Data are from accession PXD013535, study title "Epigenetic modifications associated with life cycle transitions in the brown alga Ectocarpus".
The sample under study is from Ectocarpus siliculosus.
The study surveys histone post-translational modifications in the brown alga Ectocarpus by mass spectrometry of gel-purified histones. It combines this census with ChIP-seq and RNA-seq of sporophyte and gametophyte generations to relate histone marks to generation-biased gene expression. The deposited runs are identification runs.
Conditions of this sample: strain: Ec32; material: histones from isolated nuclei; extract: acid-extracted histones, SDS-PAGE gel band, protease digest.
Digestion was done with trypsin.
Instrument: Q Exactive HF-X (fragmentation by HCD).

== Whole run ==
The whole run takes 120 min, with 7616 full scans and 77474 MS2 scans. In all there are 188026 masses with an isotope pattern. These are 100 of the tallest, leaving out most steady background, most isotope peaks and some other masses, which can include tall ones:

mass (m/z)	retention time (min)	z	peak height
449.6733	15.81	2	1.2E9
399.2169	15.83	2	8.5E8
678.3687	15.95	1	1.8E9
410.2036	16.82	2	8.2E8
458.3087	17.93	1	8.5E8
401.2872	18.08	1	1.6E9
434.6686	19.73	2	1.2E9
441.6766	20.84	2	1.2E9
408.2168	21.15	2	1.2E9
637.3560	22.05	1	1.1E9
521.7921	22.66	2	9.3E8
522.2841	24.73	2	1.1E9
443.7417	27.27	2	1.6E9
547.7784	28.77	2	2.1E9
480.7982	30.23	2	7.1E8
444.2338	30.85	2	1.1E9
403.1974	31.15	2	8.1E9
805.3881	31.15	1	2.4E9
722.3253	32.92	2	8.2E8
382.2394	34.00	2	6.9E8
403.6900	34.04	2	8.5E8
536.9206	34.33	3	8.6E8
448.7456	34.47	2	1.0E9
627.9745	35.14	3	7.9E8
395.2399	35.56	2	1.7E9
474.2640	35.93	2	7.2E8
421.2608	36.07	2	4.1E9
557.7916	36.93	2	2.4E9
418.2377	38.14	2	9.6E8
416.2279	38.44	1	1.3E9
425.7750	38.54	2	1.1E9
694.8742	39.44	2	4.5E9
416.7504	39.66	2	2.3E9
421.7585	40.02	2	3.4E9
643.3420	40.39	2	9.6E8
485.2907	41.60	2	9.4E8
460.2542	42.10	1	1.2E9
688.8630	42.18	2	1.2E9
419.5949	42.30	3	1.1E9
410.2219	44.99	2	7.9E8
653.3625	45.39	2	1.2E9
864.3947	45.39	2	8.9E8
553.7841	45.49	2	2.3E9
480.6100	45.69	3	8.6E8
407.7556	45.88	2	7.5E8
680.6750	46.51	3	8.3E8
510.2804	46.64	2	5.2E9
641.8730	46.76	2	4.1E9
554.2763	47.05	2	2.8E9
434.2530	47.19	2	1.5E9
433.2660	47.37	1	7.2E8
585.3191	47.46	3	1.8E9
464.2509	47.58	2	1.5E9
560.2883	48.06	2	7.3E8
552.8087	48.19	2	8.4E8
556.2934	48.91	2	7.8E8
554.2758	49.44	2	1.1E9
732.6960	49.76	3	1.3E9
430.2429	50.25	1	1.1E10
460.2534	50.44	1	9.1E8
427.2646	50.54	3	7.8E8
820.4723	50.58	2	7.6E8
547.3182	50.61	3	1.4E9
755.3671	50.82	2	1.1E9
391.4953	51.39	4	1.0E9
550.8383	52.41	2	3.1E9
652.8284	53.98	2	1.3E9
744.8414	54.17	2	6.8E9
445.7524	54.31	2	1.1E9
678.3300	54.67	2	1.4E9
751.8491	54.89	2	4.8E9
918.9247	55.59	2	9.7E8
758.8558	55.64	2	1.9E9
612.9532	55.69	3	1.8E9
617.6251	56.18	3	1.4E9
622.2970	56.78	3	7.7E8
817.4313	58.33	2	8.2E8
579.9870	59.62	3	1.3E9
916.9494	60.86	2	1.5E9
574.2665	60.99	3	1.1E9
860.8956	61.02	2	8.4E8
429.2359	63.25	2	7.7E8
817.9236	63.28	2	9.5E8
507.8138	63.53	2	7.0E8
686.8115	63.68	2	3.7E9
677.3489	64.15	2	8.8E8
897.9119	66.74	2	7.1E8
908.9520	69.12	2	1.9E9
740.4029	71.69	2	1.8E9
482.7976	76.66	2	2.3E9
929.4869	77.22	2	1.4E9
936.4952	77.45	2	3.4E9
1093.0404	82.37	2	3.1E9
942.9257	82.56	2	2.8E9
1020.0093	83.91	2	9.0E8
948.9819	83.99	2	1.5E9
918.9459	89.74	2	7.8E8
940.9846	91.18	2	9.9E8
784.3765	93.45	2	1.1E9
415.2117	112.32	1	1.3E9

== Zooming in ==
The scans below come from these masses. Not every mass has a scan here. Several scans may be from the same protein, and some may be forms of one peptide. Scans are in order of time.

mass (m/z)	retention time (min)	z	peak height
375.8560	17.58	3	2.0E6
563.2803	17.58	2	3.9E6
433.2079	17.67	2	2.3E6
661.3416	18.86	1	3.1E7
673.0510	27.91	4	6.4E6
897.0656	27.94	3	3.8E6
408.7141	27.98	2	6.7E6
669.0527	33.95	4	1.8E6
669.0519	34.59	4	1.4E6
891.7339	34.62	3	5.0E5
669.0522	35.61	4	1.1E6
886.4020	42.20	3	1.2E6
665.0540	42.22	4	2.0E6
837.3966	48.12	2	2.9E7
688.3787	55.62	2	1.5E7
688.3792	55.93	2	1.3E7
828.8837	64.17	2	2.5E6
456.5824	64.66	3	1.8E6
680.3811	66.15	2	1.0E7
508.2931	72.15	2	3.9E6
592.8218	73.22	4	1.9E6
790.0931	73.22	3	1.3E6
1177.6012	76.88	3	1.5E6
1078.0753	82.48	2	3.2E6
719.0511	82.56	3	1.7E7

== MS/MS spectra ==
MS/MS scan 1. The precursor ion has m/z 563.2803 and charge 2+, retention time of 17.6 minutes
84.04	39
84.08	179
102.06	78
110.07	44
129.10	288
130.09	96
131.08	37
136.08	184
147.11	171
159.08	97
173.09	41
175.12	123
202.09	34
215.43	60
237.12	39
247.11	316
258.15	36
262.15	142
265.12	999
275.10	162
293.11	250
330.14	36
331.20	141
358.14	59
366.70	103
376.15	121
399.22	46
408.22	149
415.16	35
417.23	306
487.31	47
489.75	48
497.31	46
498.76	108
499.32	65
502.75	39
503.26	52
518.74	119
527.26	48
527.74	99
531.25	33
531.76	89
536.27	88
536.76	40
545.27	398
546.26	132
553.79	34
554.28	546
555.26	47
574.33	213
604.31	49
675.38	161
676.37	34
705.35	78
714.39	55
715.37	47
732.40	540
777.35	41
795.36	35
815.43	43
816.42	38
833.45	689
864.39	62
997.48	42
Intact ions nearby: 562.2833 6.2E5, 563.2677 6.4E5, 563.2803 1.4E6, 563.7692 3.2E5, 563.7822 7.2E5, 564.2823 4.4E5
Fragment annotation:
147.11: y1+
331.20: y3+
574.33: y5+
675.38: y6+
732.40: y7+
366.70: y7++
833.45: y8+
417.23: y8++
498.76: y9++
293.11: b2+
795.36: b7+
129.10: y1-H2O+
130.09: y1-NH3+
714.39: y7-H2O+
715.37: y7-NH3+
815.43: y8-H2O+
816.42: y8-NH3+
408.22: y8-H2O++
489.75: y9-H2O++
275.10: b2-H2O+
376.15: b3-H2O+
777.35: b7-H2O+
102.06: a1+
265.12: a2+
554.28: p-H2O++
131.08: TG-CO internal
159.08: TG internal
84.04: immonium E-H2O
84.08: immonium K-NH3
136.08: immonium Y
What it could be:
#1 EYTGTSRPSK (confidence 0.99)

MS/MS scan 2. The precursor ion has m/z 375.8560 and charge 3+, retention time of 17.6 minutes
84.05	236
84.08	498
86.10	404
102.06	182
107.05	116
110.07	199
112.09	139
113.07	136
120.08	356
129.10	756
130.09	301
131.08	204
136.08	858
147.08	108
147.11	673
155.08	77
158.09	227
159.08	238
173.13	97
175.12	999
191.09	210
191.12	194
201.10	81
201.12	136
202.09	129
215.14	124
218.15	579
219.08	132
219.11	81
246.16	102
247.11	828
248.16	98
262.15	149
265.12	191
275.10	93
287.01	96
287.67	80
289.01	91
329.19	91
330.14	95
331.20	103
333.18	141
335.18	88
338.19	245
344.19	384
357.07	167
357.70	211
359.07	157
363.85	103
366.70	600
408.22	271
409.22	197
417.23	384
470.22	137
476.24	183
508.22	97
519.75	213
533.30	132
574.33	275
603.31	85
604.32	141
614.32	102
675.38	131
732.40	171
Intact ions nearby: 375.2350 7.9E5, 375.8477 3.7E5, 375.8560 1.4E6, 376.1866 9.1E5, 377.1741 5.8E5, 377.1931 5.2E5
The same neutral mass as scan 1, at another charge and at about the same time. The peaks in common include scan 1's y1+, y3+, y5+, y6+, y7+, y7++ and y8++.
Fragment annotation:
147.11: y1+
331.20: y3+
574.33: y5+
287.67: y5++
675.38: y6+
338.19: y6++
732.40: y7+
366.70: y7++
417.23: y8++
129.10: y1-H2O+
130.09: y1-NH3+
329.19: y6-H2O++
357.70: y7-H2O++
408.22: y8-H2O++
275.10: b2-H2O+
102.06: a1+
265.12: a2+
84.05: immonium E-H2O
84.08: immonium K-NH3
112.09: immonium R-NH3
136.08: immonium Y
What it could be:
#1 EYTGTSRPSK (confidence 0.99)

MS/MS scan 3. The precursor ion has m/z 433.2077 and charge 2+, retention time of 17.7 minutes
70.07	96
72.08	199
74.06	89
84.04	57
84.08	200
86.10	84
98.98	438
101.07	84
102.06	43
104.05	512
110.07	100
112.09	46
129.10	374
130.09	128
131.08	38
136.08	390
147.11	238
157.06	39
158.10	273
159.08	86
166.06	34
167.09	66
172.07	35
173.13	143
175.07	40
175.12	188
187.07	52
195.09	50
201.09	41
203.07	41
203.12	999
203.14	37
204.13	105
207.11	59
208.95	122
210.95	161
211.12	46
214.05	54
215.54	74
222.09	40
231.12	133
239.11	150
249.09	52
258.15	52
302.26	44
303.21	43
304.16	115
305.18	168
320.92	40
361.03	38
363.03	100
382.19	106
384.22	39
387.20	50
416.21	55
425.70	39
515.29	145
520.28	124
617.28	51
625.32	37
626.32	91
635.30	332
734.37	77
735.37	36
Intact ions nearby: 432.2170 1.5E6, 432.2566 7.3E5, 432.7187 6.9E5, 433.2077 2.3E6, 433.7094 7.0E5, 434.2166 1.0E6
Fragment annotation:
147.11: y1+
204.13: y2+
305.18: y3+
520.28: y5+
635.30: y6+
734.37: y7+
231.12: b2+
129.10: y1-H2O+
130.09: y1-NH3+
416.21: y4-NH3+
617.28: y6-H2O+
203.12: a2+
72.08: immonium V
74.06: immonium T
84.04: immonium Q-NH3
84.08: immonium K-NH3
101.07: immonium Q
104.05: immonium M
What it could be:
#1 MVDSQTGK (confidence 0.99)

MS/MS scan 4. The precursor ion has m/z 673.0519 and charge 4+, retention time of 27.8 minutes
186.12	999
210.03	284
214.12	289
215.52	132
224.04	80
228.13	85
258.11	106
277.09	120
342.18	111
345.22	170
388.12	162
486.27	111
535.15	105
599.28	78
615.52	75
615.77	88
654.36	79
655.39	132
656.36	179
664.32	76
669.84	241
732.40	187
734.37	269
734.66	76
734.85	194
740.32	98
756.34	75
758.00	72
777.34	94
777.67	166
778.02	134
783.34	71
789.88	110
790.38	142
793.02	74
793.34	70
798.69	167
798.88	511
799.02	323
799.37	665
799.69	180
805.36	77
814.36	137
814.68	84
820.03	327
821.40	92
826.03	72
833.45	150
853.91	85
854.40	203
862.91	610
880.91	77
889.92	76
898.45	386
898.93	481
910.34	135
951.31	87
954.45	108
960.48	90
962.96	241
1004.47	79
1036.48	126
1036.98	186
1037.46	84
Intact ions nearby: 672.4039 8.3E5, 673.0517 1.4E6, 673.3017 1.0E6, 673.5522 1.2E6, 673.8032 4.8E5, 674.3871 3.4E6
Fragment annotation:
732.40: y7+
833.45: y8+
669.84: y12++
734.37: y13++
798.88: y14++
862.91: y15++
898.45: y16++
599.28: y16+++
962.96: y17++
1036.48: y18++
740.32: y19+++
783.34: y20+++
826.03: y21+++
214.12: b2+
342.18: b3+
789.88: y14-H2O++
790.38: y14-NH3++
853.91: y15-H2O++
854.40: y15-NH3++
889.92: y16-NH3++
954.45: y17-NH3++
1004.47: y18-CH4SO++
186.12: a2+
228.13: VQ internal
258.11: QE internal
277.09: EM[+15.9949] internal
799.37: y14++ isotope
1036.98: y18++ isotope
What it could be:
#1 NVQEM[+15.9949]M[+15.9949]EAQEEGREYTGTSRPSK (confidence 0.99)

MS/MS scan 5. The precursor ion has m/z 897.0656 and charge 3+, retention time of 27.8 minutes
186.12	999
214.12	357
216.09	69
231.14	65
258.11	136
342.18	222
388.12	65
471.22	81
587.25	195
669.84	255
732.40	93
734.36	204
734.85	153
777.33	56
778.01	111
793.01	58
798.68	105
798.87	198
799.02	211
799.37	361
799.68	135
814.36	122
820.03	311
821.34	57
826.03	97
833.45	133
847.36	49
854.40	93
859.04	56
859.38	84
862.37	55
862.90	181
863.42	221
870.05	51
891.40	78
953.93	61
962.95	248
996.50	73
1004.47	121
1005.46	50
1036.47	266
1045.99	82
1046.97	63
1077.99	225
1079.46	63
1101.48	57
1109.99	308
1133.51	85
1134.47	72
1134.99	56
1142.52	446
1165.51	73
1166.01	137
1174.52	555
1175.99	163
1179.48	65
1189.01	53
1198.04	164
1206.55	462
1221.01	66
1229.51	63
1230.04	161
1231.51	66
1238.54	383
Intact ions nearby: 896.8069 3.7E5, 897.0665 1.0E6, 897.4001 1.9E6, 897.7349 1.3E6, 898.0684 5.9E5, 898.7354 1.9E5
Same neutral mass as scan 4, at another charge and at about the same time. Shared peaks include scan 4's y8+, y12++, y13++, y14++, y15++, y17++, y18++ and y21+++.
Fragment annotation:
732.40: y7+
833.45: y8+
996.50: y9+
669.84: y12++
734.36: y13++
798.87: y14++
862.90: y15++
962.95: y17++
1036.47: y18++
1109.99: y19++
1174.52: y20++
1238.54: y21++
826.03: y21+++
214.12: b2+
342.18: b3+
471.22: b4+
847.36: b14++
854.40: y15-NH3++
953.93: y17-H2O++
1004.47: y18-CH4SO++
1077.99: y19-CH4SO++
1101.48: y19-NH3++
1142.52: y20-CH4SO++
1165.51: y20-H2O++
1166.01: y20-NH3++
1206.55: y21-CH4SO++
1230.04: y21-NH3++
186.12: a2+
891.40: p-NH3+++
258.11: QE internal
799.37: y14++ isotope
What it could be:
#1 NVQEM[+15.9949]M[+15.9949]EAQEEGREYTGTSRPSK (confidence 0.99)

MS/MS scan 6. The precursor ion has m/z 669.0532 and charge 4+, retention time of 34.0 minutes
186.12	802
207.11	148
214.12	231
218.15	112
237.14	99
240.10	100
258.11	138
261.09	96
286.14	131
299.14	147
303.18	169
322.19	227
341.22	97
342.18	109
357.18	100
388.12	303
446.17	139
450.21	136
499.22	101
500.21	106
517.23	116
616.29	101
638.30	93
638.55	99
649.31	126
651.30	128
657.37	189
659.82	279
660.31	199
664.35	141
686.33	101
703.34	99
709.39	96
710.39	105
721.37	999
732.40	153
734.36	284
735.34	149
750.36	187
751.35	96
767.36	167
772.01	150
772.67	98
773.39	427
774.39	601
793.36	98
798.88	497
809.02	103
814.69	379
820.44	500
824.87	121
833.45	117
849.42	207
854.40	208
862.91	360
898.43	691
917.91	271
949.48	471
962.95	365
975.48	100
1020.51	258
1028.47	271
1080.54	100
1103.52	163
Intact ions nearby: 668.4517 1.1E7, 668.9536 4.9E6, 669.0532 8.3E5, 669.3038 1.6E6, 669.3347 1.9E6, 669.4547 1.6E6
Compared with scan 5, this peptide measures about 15.99 Da lighter. Recurring here: scan 5's b2+, b3+, y7+, y8+, y13++, y14++, y15++ and y17++. Moved by the same mass, divided by the ion's charge: that scan's y18++ to 1028.47.
Fragment annotation:
732.40: y7+
833.45: y8+
734.36: y13++
798.88: y14++
862.91: y15++
898.43: y16++
962.95: y17++
1028.47: y18++
214.12: b2+
342.18: b3+
657.37: y6-H2O+
854.40: y15-NH3++
186.12: a2+
357.18: VQE internal
What it could be:
#1 NVQEM[+15.9949]MEAQEEGREYTGTSRPSK (confidence 0.80)
#2 NVQEMM[+15.9949]EAQEEGREYTGTSRPSK (confidence 0.05)
Further peaks fit a co-eluting peptide: TTTAIVTGGM[+15.9949]AAAR [z=2] - y7+ 649.31, y8+ 750.36, y9+ 849.42, b11+ 1020.51

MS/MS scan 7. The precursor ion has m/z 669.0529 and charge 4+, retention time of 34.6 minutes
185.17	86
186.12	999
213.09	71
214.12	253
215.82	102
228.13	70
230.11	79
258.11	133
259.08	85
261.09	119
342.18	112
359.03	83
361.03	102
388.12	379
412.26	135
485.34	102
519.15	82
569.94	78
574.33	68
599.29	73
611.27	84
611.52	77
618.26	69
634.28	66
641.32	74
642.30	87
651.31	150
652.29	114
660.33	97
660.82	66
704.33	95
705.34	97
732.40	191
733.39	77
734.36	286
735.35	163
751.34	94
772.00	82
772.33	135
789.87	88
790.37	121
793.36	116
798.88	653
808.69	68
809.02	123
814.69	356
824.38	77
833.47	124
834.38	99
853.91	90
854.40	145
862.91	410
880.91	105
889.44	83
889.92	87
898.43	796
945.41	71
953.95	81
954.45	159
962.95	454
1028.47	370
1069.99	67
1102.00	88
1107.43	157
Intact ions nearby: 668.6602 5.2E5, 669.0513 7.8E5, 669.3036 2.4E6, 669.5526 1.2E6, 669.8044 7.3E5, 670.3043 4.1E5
Relative to scan 5, this peptide measures about 15.99 Da lighter. Shared peaks include scan 5's b2+, b3+, y7+, y13++, y14++, y15++ and y17++. Moved by the same mass, divided by the ion's charge: scan 5's y18++ to 1028.47, y19++ to 1102.00.
Fragment annotation:
574.33: y5+
732.40: y7+
641.32: y11++
734.36: y13++
798.88: y14++
862.91: y15++
898.43: y16++
599.29: y16+++
962.95: y17++
642.30: y17+++
1028.47: y18++
1102.00: y19++
214.12: b2+
342.18: b3+
618.26: b5+
789.87: y14-H2O++
790.37: y14-NH3++
853.91: y15-H2O++
854.40: y15-NH3++
889.44: y16-H2O++
889.92: y16-NH3++
953.95: y17-H2O++
954.45: y17-NH3++
1069.99: y19-CH4SO++
186.12: a2+
228.13: VQ internal
230.11: QE-CO internal
258.11: QE internal
261.09: ME internal
What it could be:
#1 NVQEM[+15.9949]MEAQEEGREYTGTSRPSK (confidence 0.98)

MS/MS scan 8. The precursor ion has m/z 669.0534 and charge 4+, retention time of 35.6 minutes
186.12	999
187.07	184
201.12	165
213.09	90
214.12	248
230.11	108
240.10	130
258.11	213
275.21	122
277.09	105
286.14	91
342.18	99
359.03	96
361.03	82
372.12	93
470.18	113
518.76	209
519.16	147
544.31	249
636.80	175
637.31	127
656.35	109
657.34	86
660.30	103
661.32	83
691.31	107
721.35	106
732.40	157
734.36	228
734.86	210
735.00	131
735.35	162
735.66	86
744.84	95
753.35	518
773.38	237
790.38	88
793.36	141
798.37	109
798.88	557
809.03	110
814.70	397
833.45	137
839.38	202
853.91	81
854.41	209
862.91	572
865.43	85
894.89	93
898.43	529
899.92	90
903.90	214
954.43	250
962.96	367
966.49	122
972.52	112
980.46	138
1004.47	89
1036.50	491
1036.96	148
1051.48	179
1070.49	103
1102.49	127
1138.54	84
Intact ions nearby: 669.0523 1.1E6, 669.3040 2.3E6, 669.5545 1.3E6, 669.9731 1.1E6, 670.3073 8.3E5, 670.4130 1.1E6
Same precursor as scan 7. A modification may sit on another residue here, which would move the fragments between the two sites. The peaks in common include scan 7's b2+, b3+, y7+, y13++, y14++, y15++, y16++ and y17++.
Fragment annotation:
732.40: y7+
833.45: y8+
734.36: y13++
798.88: y14++
862.91: y15++
898.43: y16++
962.96: y17++
691.31: y18+++
735.00: y19+++
214.12: b2+
342.18: b3+
790.38: y14-NH3++
853.91: y15-H2O++
854.41: y15-NH3++
954.43: y17-NH3++
186.12: a2+
187.07: EG internal
230.11: QE-CO internal
240.10: QE-H2O internal
258.11: QE internal
277.09: M[+15.9949]E internal
What it could be:
#1 NVQEMM[+15.9949]EAQEEGREYTGTSRPSK (confidence 0.50)
#2 NVQEM[+15.9949]MEAQEEGREYTGTSRPSK (confidence 0.45)

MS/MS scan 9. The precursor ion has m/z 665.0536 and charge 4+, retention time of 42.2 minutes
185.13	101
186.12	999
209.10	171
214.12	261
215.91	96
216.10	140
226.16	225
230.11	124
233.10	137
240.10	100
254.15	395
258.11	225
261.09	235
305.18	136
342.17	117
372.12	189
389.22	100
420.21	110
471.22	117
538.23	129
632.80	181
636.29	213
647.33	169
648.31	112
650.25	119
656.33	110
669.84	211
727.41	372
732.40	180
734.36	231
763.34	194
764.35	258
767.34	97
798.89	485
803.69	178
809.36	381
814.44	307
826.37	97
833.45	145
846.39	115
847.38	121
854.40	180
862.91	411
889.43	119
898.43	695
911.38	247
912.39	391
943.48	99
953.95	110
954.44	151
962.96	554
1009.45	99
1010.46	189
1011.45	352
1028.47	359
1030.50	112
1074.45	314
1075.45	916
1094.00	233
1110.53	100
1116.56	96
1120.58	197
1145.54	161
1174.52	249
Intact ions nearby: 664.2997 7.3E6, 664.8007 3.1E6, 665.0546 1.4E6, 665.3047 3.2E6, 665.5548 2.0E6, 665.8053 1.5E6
Against scan 7, this peptide measures about 16.00 Da lighter. The peaks in common include that scan's b3+, y7+, y13++, y14++, y15++, y16++, y17++ and y18++. Shifted by that mass, divided by the ion's charge: that scan's y19++ to 1094.00.
Fragment annotation:
732.40: y7+
833.45: y8+
669.84: y12++
734.36: y13++
798.89: y14++
862.91: y15++
898.43: y16++
962.96: y17++
1028.47: y18++
1094.00: y19++
214.12: b2+
342.17: b3+
471.22: b4+
854.40: y15-NH3++
889.43: y16-H2O++
953.95: y17-H2O++
954.44: y17-NH3++
186.12: a2+
What it could be:
#1 NVQEMMEAQEEGREYTGTSRPSK (confidence 0.99)
Further peaks fit a co-eluting peptide: GPVYM[+15.9949]LDDDGTK [z=2] - b3+ 254.15, y3+ 305.18, y4+ 420.21, y7+ 763.34

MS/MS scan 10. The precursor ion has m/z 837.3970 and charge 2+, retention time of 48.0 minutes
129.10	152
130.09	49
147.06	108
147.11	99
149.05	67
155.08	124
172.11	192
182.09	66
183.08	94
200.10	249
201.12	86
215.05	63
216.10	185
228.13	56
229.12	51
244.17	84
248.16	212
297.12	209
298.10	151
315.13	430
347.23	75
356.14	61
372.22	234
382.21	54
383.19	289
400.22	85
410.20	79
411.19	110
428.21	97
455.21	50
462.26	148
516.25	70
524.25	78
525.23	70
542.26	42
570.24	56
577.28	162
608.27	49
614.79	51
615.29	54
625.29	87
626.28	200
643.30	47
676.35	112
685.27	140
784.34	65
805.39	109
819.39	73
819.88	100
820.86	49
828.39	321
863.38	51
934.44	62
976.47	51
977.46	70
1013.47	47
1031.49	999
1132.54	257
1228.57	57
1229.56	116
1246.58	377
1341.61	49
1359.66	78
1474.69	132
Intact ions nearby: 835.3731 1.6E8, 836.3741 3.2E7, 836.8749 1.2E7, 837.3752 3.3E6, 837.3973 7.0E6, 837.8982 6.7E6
Fragment annotation:
147.11: y1+
248.16: y2+
347.23: y3+
462.26: y4+
577.28: y5+
676.35: y6+
805.39: y7+
934.44: y8+
1031.49: y9+
516.25: y9++
1132.54: y10+
1246.58: y11+
1359.66: y12+
1474.69: y13+
200.10: b2+
315.13: b3+
428.21: b4+
643.30: b6+
129.10: y1-H2O+
130.09: y1-NH3+
1013.47: y9-H2O+
1228.57: y11-H2O+
1229.56: y11-NH3+
614.79: y11-H2O++
182.09: b2-H2O+
183.08: b2-NH3+
297.12: b3-H2O+
298.10: b3-NH3+
410.20: b4-H2O+
411.19: b4-NH3+
524.25: b5-H2O+
525.23: b5-NH3+
625.29: b6-H2O+
626.28: b6-NH3+
172.11: a2+
400.22: a4+
828.39: p-H2O++
201.12: VT internal
216.10: NT internal
228.13: IN internal
229.12: DI internal
356.14: PEE internal
455.21: PEEV internal
570.24: PEEVD internal
685.27: PEEVDD internal
615.29: y11-H2O++ isotope
What it could be:
#1 QADINTPEEVDDVTK (confidence 0.99)

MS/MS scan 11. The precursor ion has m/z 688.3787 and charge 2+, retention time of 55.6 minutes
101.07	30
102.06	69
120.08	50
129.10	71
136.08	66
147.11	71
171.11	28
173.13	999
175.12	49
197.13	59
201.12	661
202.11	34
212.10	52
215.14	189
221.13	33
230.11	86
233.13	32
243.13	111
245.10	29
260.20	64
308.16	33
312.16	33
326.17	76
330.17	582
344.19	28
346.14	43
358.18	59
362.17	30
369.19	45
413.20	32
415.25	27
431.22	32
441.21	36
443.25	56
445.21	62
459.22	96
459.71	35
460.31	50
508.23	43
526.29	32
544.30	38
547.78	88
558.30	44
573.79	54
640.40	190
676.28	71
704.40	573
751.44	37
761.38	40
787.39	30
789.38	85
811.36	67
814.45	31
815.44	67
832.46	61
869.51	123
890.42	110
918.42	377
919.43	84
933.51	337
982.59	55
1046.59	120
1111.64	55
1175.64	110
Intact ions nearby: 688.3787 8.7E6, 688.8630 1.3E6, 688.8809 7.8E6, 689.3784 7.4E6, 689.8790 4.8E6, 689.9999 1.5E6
Fragment annotation:
147.11: y1+
260.20: y2+
704.40: y6+
832.46: y7+
933.51: y8+
1046.59: y9+
1175.64: y10+
201.12: b2+
330.17: b3+
443.25: b4+
544.30: b5+
129.10: y1-H2O+
640.40: y6-CH4SO+
814.45: y7-H2O+
815.44: y7-NH3+
869.51: y8-CH4SO+
982.59: y9-CH4SO+
1111.64: y10-CH4SO+
312.16: b3-H2O+
526.29: b5-H2O+
173.13: a2+
415.25: a4+
197.13: IT-H2O internal
212.10: TQ-H2O internal
215.14: IT internal
230.11: TQ internal
243.13: IE internal
245.10: PM[+15.9949] internal
346.14: PM[+15.9949]T internal
445.21: PM[+15.9949]TV internal
558.30: PM[+15.9949]TVL internal
101.07: immonium Q
102.06: immonium E
What it could be:
#1 SIEITQPM[+15.9949]TVLK (confidence 0.99)

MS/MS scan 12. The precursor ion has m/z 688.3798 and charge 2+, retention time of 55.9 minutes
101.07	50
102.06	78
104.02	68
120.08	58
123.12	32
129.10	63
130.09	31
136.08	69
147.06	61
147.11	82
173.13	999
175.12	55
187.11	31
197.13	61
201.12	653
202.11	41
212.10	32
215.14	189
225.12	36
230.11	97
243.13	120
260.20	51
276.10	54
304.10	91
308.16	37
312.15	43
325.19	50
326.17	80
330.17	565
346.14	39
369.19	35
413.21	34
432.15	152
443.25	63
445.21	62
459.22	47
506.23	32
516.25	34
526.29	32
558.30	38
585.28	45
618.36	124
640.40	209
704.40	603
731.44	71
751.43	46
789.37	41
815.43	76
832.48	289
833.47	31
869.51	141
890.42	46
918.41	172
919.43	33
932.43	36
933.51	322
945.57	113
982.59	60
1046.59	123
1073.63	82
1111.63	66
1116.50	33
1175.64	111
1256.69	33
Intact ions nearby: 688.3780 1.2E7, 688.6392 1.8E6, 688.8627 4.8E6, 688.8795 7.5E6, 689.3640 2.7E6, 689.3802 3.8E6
The same precursor as scan 11 and at about the same time. The peaks in common include that scan's b3+, b4+, y1+, y2+, y6+, y8+, y9+ and y10+.
Fragment annotation:
147.11: y1+
260.20: y2+
704.40: y6+
933.51: y8+
1046.59: y9+
1175.64: y10+
201.12: b2+
330.17: b3+
443.25: b4+
129.10: y1-H2O+
130.09: y1-NH3+
640.40: y6-CH4SO+
815.43: y7-NH3+
869.51: y8-CH4SO+
982.59: y9-CH4SO+
1111.63: y10-CH4SO+
312.15: b3-H2O+
526.29: b5-H2O+
173.13: a2+
197.13: IT-H2O internal
212.10: TQ-H2O internal
215.14: IT internal
225.12: IE-H2O internal
230.11: TQ internal
243.13: IE internal
346.14: PM[+15.9949]T internal
445.21: PM[+15.9949]TV internal
558.30: PM[+15.9949]TVL internal
101.07: immonium Q
102.06: immonium E
What it could be:
#1 SIEITQPM[+15.9949]TVLK (confidence 0.99)

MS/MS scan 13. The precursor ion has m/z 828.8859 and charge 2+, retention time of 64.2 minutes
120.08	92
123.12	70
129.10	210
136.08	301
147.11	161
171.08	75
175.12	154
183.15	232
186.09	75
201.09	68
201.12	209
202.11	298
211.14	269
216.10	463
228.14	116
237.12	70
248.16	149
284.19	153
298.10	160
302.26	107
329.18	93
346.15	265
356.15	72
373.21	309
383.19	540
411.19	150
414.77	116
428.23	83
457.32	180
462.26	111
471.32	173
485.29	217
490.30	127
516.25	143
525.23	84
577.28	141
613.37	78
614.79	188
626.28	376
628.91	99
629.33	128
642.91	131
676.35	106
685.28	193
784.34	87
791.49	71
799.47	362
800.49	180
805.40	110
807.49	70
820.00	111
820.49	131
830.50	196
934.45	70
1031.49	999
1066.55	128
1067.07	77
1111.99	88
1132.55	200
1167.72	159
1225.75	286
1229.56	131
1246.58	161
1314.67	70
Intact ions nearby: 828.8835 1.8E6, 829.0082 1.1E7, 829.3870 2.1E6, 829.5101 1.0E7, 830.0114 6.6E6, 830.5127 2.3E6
Compared with scan 10, the neutral mass is about 17.02 Da lighter. Shared peaks include that scan's y5+, y6+, y7+, y8+, y9+, y9++, y10+ and y11+. Shifted by that mass: scan 10's b3+ to 298.10, b4+ to 411.19, b6+ to 626.28.
Fragment annotation:
147.11: y1+
248.16: y2+
462.26: y4+
577.28: y5+
676.35: y6+
805.40: y7+
934.45: y8+
1031.49: y9+
516.25: y9++
1132.55: y10+
1246.58: y11+
298.10: b3+
411.19: b4+
525.23: b5+
626.28: b6+
129.10: y1-H2O+
1229.56: y11-NH3+
614.79: y11-H2O++
383.19: a4+
329.18: INT internal
356.15: PEE internal
What it could be:
#1 [-17.0265]-QADINTPEEVDDVTK (confidence 0.99)

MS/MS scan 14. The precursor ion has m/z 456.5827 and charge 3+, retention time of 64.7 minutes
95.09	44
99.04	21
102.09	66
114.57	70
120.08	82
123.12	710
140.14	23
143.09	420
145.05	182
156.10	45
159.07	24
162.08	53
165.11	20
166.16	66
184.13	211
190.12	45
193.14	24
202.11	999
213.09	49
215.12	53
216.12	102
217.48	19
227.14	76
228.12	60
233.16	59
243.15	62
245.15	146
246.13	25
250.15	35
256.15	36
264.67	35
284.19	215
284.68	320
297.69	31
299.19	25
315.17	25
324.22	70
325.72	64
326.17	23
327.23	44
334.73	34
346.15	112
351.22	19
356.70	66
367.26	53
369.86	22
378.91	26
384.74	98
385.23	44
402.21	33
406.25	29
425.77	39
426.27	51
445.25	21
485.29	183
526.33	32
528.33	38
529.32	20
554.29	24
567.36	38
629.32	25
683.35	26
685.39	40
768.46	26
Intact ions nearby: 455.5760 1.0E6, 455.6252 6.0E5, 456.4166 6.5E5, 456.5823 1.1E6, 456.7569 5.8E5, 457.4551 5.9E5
Fragment annotation:
683.35: y5+
554.29: y9++
369.86: y9+++
685.39: b6+
243.15: b2-H2O+
233.16: a2+
120.08: immonium F
What it could be:
#1 LFPDLVELHER (confidence 0.60)
#2 another sequence or form (confidence 0.40)

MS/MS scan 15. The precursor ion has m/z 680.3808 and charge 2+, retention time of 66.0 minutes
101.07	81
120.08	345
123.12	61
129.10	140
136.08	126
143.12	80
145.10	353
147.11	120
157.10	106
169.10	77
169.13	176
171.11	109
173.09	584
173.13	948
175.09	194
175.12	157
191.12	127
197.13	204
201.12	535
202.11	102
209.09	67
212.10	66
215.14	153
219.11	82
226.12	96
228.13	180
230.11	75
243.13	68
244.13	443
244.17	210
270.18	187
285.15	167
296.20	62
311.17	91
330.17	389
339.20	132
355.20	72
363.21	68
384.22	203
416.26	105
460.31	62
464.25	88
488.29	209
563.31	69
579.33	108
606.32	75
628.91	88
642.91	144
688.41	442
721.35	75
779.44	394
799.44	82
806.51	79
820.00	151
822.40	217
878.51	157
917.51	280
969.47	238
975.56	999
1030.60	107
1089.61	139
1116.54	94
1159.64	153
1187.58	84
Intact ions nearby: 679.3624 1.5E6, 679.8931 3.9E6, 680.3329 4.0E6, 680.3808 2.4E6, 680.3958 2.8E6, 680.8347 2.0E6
Against scan 11, the neutral mass is about 16.00 Da lighter. The peaks in common include scan 11's b2+, b3+ and y1+. Shifted by that mass: scan 11's y6+ to 688.41, y8+ to 917.51, y9+ to 1030.60, y10+ to 1159.64.
Fragment annotation:
147.11: y1+
460.31: y4+
688.41: y6+
917.51: y8+
1030.60: y9+
1159.64: y10+
201.12: b2+
330.17: b3+
129.10: y1-H2O+
799.44: y7-NH3+
173.13: a2+
101.07: immonium Q
What it could be:
#1 SIEITQPMTVLK (confidence 0.99)
Further peaks fit a co-eluting peptide: TAAFFTDSFQPK [z=2] - b2+ 173.09, b3+ 244.13, y2+ 244.17, y5+ 606.32, y6+ 721.35, y7+ 822.40, y8+ 969.47, y9+ 1116.54, y10+ 1187.58

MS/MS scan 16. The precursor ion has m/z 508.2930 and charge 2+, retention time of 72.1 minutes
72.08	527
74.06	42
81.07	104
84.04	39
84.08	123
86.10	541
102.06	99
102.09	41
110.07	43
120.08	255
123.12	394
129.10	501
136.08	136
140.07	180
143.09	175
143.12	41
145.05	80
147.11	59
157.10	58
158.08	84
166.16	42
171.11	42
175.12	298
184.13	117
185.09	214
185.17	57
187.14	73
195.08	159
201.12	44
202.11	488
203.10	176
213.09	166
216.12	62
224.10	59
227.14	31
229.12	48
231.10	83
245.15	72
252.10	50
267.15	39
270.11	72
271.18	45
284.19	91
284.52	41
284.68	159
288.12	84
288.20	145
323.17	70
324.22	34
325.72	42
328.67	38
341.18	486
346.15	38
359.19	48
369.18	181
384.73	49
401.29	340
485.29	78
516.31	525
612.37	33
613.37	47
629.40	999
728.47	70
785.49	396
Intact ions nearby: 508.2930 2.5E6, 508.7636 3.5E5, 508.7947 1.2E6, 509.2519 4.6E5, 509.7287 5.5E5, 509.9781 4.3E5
Fragment annotation:
175.12: y1+
288.20: y2+
401.29: y3+
516.31: y4+
629.40: y5+
728.47: y6+
785.49: y7+
231.10: b2+
288.12: b3+
271.18: y2-NH3+
612.37: y5-NH3+
384.73: y7-NH3++
213.09: b2-H2O+
270.11: b3-H2O+
369.18: b4-H2O+
102.06: a1+
203.10: a2+
129.10: GV-CO internal
157.10: GV internal
201.12: LD-CO internal
229.12: LD internal
72.08: immonium V
74.06: immonium T
84.04: immonium E-H2O
86.10: immonium L/I
What it could be:
#1 ETGVLDLLR (confidence 0.99)

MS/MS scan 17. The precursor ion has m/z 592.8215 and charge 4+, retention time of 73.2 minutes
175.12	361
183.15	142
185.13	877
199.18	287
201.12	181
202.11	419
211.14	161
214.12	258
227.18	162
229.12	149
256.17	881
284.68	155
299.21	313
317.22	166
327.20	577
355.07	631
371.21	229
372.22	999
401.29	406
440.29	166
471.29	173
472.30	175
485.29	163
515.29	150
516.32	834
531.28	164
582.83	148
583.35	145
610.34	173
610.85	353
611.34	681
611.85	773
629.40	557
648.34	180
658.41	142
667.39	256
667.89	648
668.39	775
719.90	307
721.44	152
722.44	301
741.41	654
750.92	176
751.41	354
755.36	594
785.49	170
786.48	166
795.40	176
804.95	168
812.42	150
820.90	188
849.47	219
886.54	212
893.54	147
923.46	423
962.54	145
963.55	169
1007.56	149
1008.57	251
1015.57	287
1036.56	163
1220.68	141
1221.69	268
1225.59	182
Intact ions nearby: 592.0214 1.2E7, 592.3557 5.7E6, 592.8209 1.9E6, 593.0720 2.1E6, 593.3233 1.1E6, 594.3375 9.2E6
Compared with scan 16, the neutral mass is about 1352.69 Da heavier. Shared peaks include that scan's y1+, y3+, y4+, y5+ and y7+.
Fragment annotation:
175.12: y1+
401.29: y3+
516.32: y4+
629.40: y5+
785.49: y7+
886.54: y8+
1015.57: y9+
750.92: y13++
229.12: b4++
755.36: b7+
1225.59: b11+
820.90: b15++
What it could be:
#1 GRWGPSNIEEVKETGVLDLLR (confidence 0.99)
Further peaks fit a co-eluting peptide: LAAAILGGVDGIHIVPGAK [z=3] - b2+ 185.13, b3+ 256.17, b4+ 327.20, y4+ 372.22, b5+ 440.29, y5+ 471.29, y7+ 721.44

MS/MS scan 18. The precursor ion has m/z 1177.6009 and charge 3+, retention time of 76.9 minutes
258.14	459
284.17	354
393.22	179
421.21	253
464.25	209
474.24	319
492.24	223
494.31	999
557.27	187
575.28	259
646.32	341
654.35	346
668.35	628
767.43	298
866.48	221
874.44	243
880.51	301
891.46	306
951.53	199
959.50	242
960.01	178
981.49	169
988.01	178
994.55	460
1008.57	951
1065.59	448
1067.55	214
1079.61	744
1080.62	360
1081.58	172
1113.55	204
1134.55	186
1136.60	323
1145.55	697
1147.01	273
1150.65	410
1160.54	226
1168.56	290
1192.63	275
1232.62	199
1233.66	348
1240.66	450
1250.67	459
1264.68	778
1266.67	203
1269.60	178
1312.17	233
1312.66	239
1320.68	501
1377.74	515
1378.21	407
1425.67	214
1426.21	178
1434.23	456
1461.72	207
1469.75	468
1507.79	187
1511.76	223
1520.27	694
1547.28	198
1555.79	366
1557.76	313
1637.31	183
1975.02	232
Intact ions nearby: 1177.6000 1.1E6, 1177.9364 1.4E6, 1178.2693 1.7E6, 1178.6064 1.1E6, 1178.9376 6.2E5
Fragment annotation: no ion series assigned
What it could be: not identified

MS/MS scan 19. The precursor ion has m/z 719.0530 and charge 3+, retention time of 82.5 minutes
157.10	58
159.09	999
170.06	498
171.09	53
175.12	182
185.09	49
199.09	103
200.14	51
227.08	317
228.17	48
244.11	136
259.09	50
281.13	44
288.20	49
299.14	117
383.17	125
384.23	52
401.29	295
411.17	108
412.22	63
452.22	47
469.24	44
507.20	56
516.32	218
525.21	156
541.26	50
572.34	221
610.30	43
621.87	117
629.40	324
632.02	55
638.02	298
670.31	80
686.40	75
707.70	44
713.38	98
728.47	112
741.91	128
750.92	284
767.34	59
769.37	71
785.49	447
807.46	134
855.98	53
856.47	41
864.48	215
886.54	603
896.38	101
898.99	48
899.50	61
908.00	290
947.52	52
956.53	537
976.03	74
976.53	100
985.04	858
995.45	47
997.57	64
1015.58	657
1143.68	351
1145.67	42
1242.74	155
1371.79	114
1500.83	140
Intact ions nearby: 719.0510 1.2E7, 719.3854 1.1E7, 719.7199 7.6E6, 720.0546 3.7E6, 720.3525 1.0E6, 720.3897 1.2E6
Compared with scan 17, the neutral mass is about 213.12 Da lighter. Shared peaks include that scan's y1+, y3+, y4+, y5+, y7+, y8+, y9+ and y13++.
Fragment annotation:
175.12: y1+
288.20: y2+
401.29: y3+
516.32: y4+
629.40: y5+
728.47: y6+
785.49: y7+
886.54: y8+
1015.58: y9+
1143.68: y10+
572.34: y10++
1242.74: y11+
621.87: y11++
1371.79: y12+
686.40: y12++
1500.83: y13+
750.92: y13++
807.46: y14++
864.48: y15++
908.00: y16++
956.53: y17++
638.02: y17+++
985.04: y18++
244.11: b2+
997.57: y9-H2O+
741.91: y13-H2O++
898.99: y16-H2O++
947.52: y17-H2O++
976.03: y18-H2O++
976.53: y18-NH3++
525.21: b5-NH3+
767.34: b7-NH3+
896.38: b8-NH3+
995.45: b9-NH3+
713.38: p-NH3+++
157.10: GV internal
185.09: PS internal
228.17: VK internal
259.09: EE internal
281.13: PSN-H2O internal
299.14: PSN internal
412.22: PSNI internal
541.26: PSNIE internal
670.31: PSNIEE internal
159.09: immonium W
899.50: y16-H2O++ isotope
What it could be:
#1 WGPSNIEEVKETGVLDLLR (confidence 0.99)

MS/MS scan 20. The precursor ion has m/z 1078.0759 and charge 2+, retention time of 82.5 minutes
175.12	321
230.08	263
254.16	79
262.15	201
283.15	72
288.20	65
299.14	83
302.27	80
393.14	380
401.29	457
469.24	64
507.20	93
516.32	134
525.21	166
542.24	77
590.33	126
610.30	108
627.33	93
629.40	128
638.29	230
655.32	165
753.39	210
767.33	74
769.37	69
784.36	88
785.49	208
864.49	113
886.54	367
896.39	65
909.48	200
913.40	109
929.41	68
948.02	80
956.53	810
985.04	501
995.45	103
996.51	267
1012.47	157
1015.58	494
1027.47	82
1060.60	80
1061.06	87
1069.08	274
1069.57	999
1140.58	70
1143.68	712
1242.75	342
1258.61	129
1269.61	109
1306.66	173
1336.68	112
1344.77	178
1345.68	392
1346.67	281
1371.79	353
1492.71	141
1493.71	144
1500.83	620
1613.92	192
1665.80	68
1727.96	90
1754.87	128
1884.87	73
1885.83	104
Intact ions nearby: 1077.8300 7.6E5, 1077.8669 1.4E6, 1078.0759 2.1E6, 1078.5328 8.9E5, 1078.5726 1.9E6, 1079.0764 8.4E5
Same neutral mass as scan 19, in a different charge state and at about the same time. Shared peaks include that scan's y9+, y10+, y11+, y12+, y13+, y15++, y17++ and y18++.
Fragment annotation:
175.12: y1+
288.20: y2+
401.29: y3+
516.32: y4+
629.40: y5+
785.49: y7+
886.54: y8+
1015.58: y9+
1143.68: y10+
1242.75: y11+
1371.79: y12+
1500.83: y13+
1613.92: y14+
1727.96: y15+
864.49: y15++
956.53: y17++
985.04: y18++
542.24: b5+
655.32: b6+
784.36: b7+
913.40: b8+
1012.47: b9+
1140.58: b10+
1269.61: b11+
1754.87: b16+
948.02: y17-NH3++
525.21: b5-NH3+
638.29: b6-NH3+
767.33: b7-NH3+
896.39: b8-NH3+
995.45: b9-NH3+
1069.08: p-H2O++
1069.57: p-NH3++
299.14: PSN internal
What it could be:
#1 WGPSNIEEVKETGVLDLLR (confidence 0.99)

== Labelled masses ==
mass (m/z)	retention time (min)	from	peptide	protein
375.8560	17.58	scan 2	EYTGTSRPSK	Uncharacterized protein (D7FKB3)
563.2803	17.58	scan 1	EYTGTSRPSK	Uncharacterized protein (D7FKB3)
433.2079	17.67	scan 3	MVDSQTGK	Uncharacterized protein (D7FKB3)
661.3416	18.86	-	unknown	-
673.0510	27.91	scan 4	NVQEM[+15.9949]M[+15.9949]EAQEEGREYTGTSRPSK	Uncharacterized protein (D7FKB3)
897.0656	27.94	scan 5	NVQEM[+15.9949]M[+15.9949]EAQEEGREYTGTSRPSK	Uncharacterized protein (D7FKB3)
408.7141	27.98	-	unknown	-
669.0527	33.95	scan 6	NVQEM[+15.9949]MEAQEEGREYTGTSRPSK (site uncertain)	Uncharacterized protein (D7FKB3)
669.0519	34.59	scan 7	NVQEM[+15.9949]MEAQEEGREYTGTSRPSK	Uncharacterized protein (D7FKB3)
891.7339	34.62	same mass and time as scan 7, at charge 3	NVQEM[+15.9949]MEAQEEGREYTGTSRPSK	Uncharacterized protein (D7FKB3)
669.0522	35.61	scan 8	NVQEMM[+15.9949]EAQEEGREYTGTSRPSK (site uncertain)	Uncharacterized protein (D7FKB3)
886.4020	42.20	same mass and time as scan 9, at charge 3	NVQEMMEAQEEGREYTGTSRPSK	Uncharacterized protein (D7FKB3)
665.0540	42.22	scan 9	NVQEMMEAQEEGREYTGTSRPSK	Uncharacterized protein (D7FKB3)
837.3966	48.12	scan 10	QADINTPEEVDDVTK	Uncharacterized protein (D7FKB3)
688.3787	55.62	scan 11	SIEITQPM[+15.9949]TVLK	Uncharacterized protein (D7FKB3)
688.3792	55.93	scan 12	SIEITQPM[+15.9949]TVLK	Uncharacterized protein (D7FKB3)
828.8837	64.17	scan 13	[-17.0265]-QADINTPEEVDDVTK	Uncharacterized protein (D7FKB3)
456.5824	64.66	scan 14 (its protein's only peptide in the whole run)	LFPDLVELHER (uncertain)	E2 ubiquitin-conjugating enzyme (D7G983), if the peptide is right (rests on one peptide)
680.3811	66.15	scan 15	SIEITQPMTVLK	Uncharacterized protein (D7FKB3)
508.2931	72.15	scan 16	ETGVLDLLR	Uncharacterized protein (D7FKB3)
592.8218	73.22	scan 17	GRWGPSNIEEVKETGVLDLLR	Uncharacterized protein (D7FKB3)
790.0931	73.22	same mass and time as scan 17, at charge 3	GRWGPSNIEEVKETGVLDLLR	Uncharacterized protein (D7FKB3)
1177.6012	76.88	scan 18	unknown	-
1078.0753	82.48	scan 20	WGPSNIEEVKETGVLDLLR	Uncharacterized protein (D7FKB3)
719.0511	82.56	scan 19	WGPSNIEEVKETGVLDLLR	Uncharacterized protein (D7FKB3)

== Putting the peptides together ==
- Scans 1, 2, 3, 4, 5, 6, 7, 8, 9, 10, 11, 12, 13, 15, 16, 17, 19 and 20: 8 peptides of Uncharacterized protein (Esi_0143_0009, D7FKB3). These scans cover residues 189-200 and 209-275 of its 317 residues.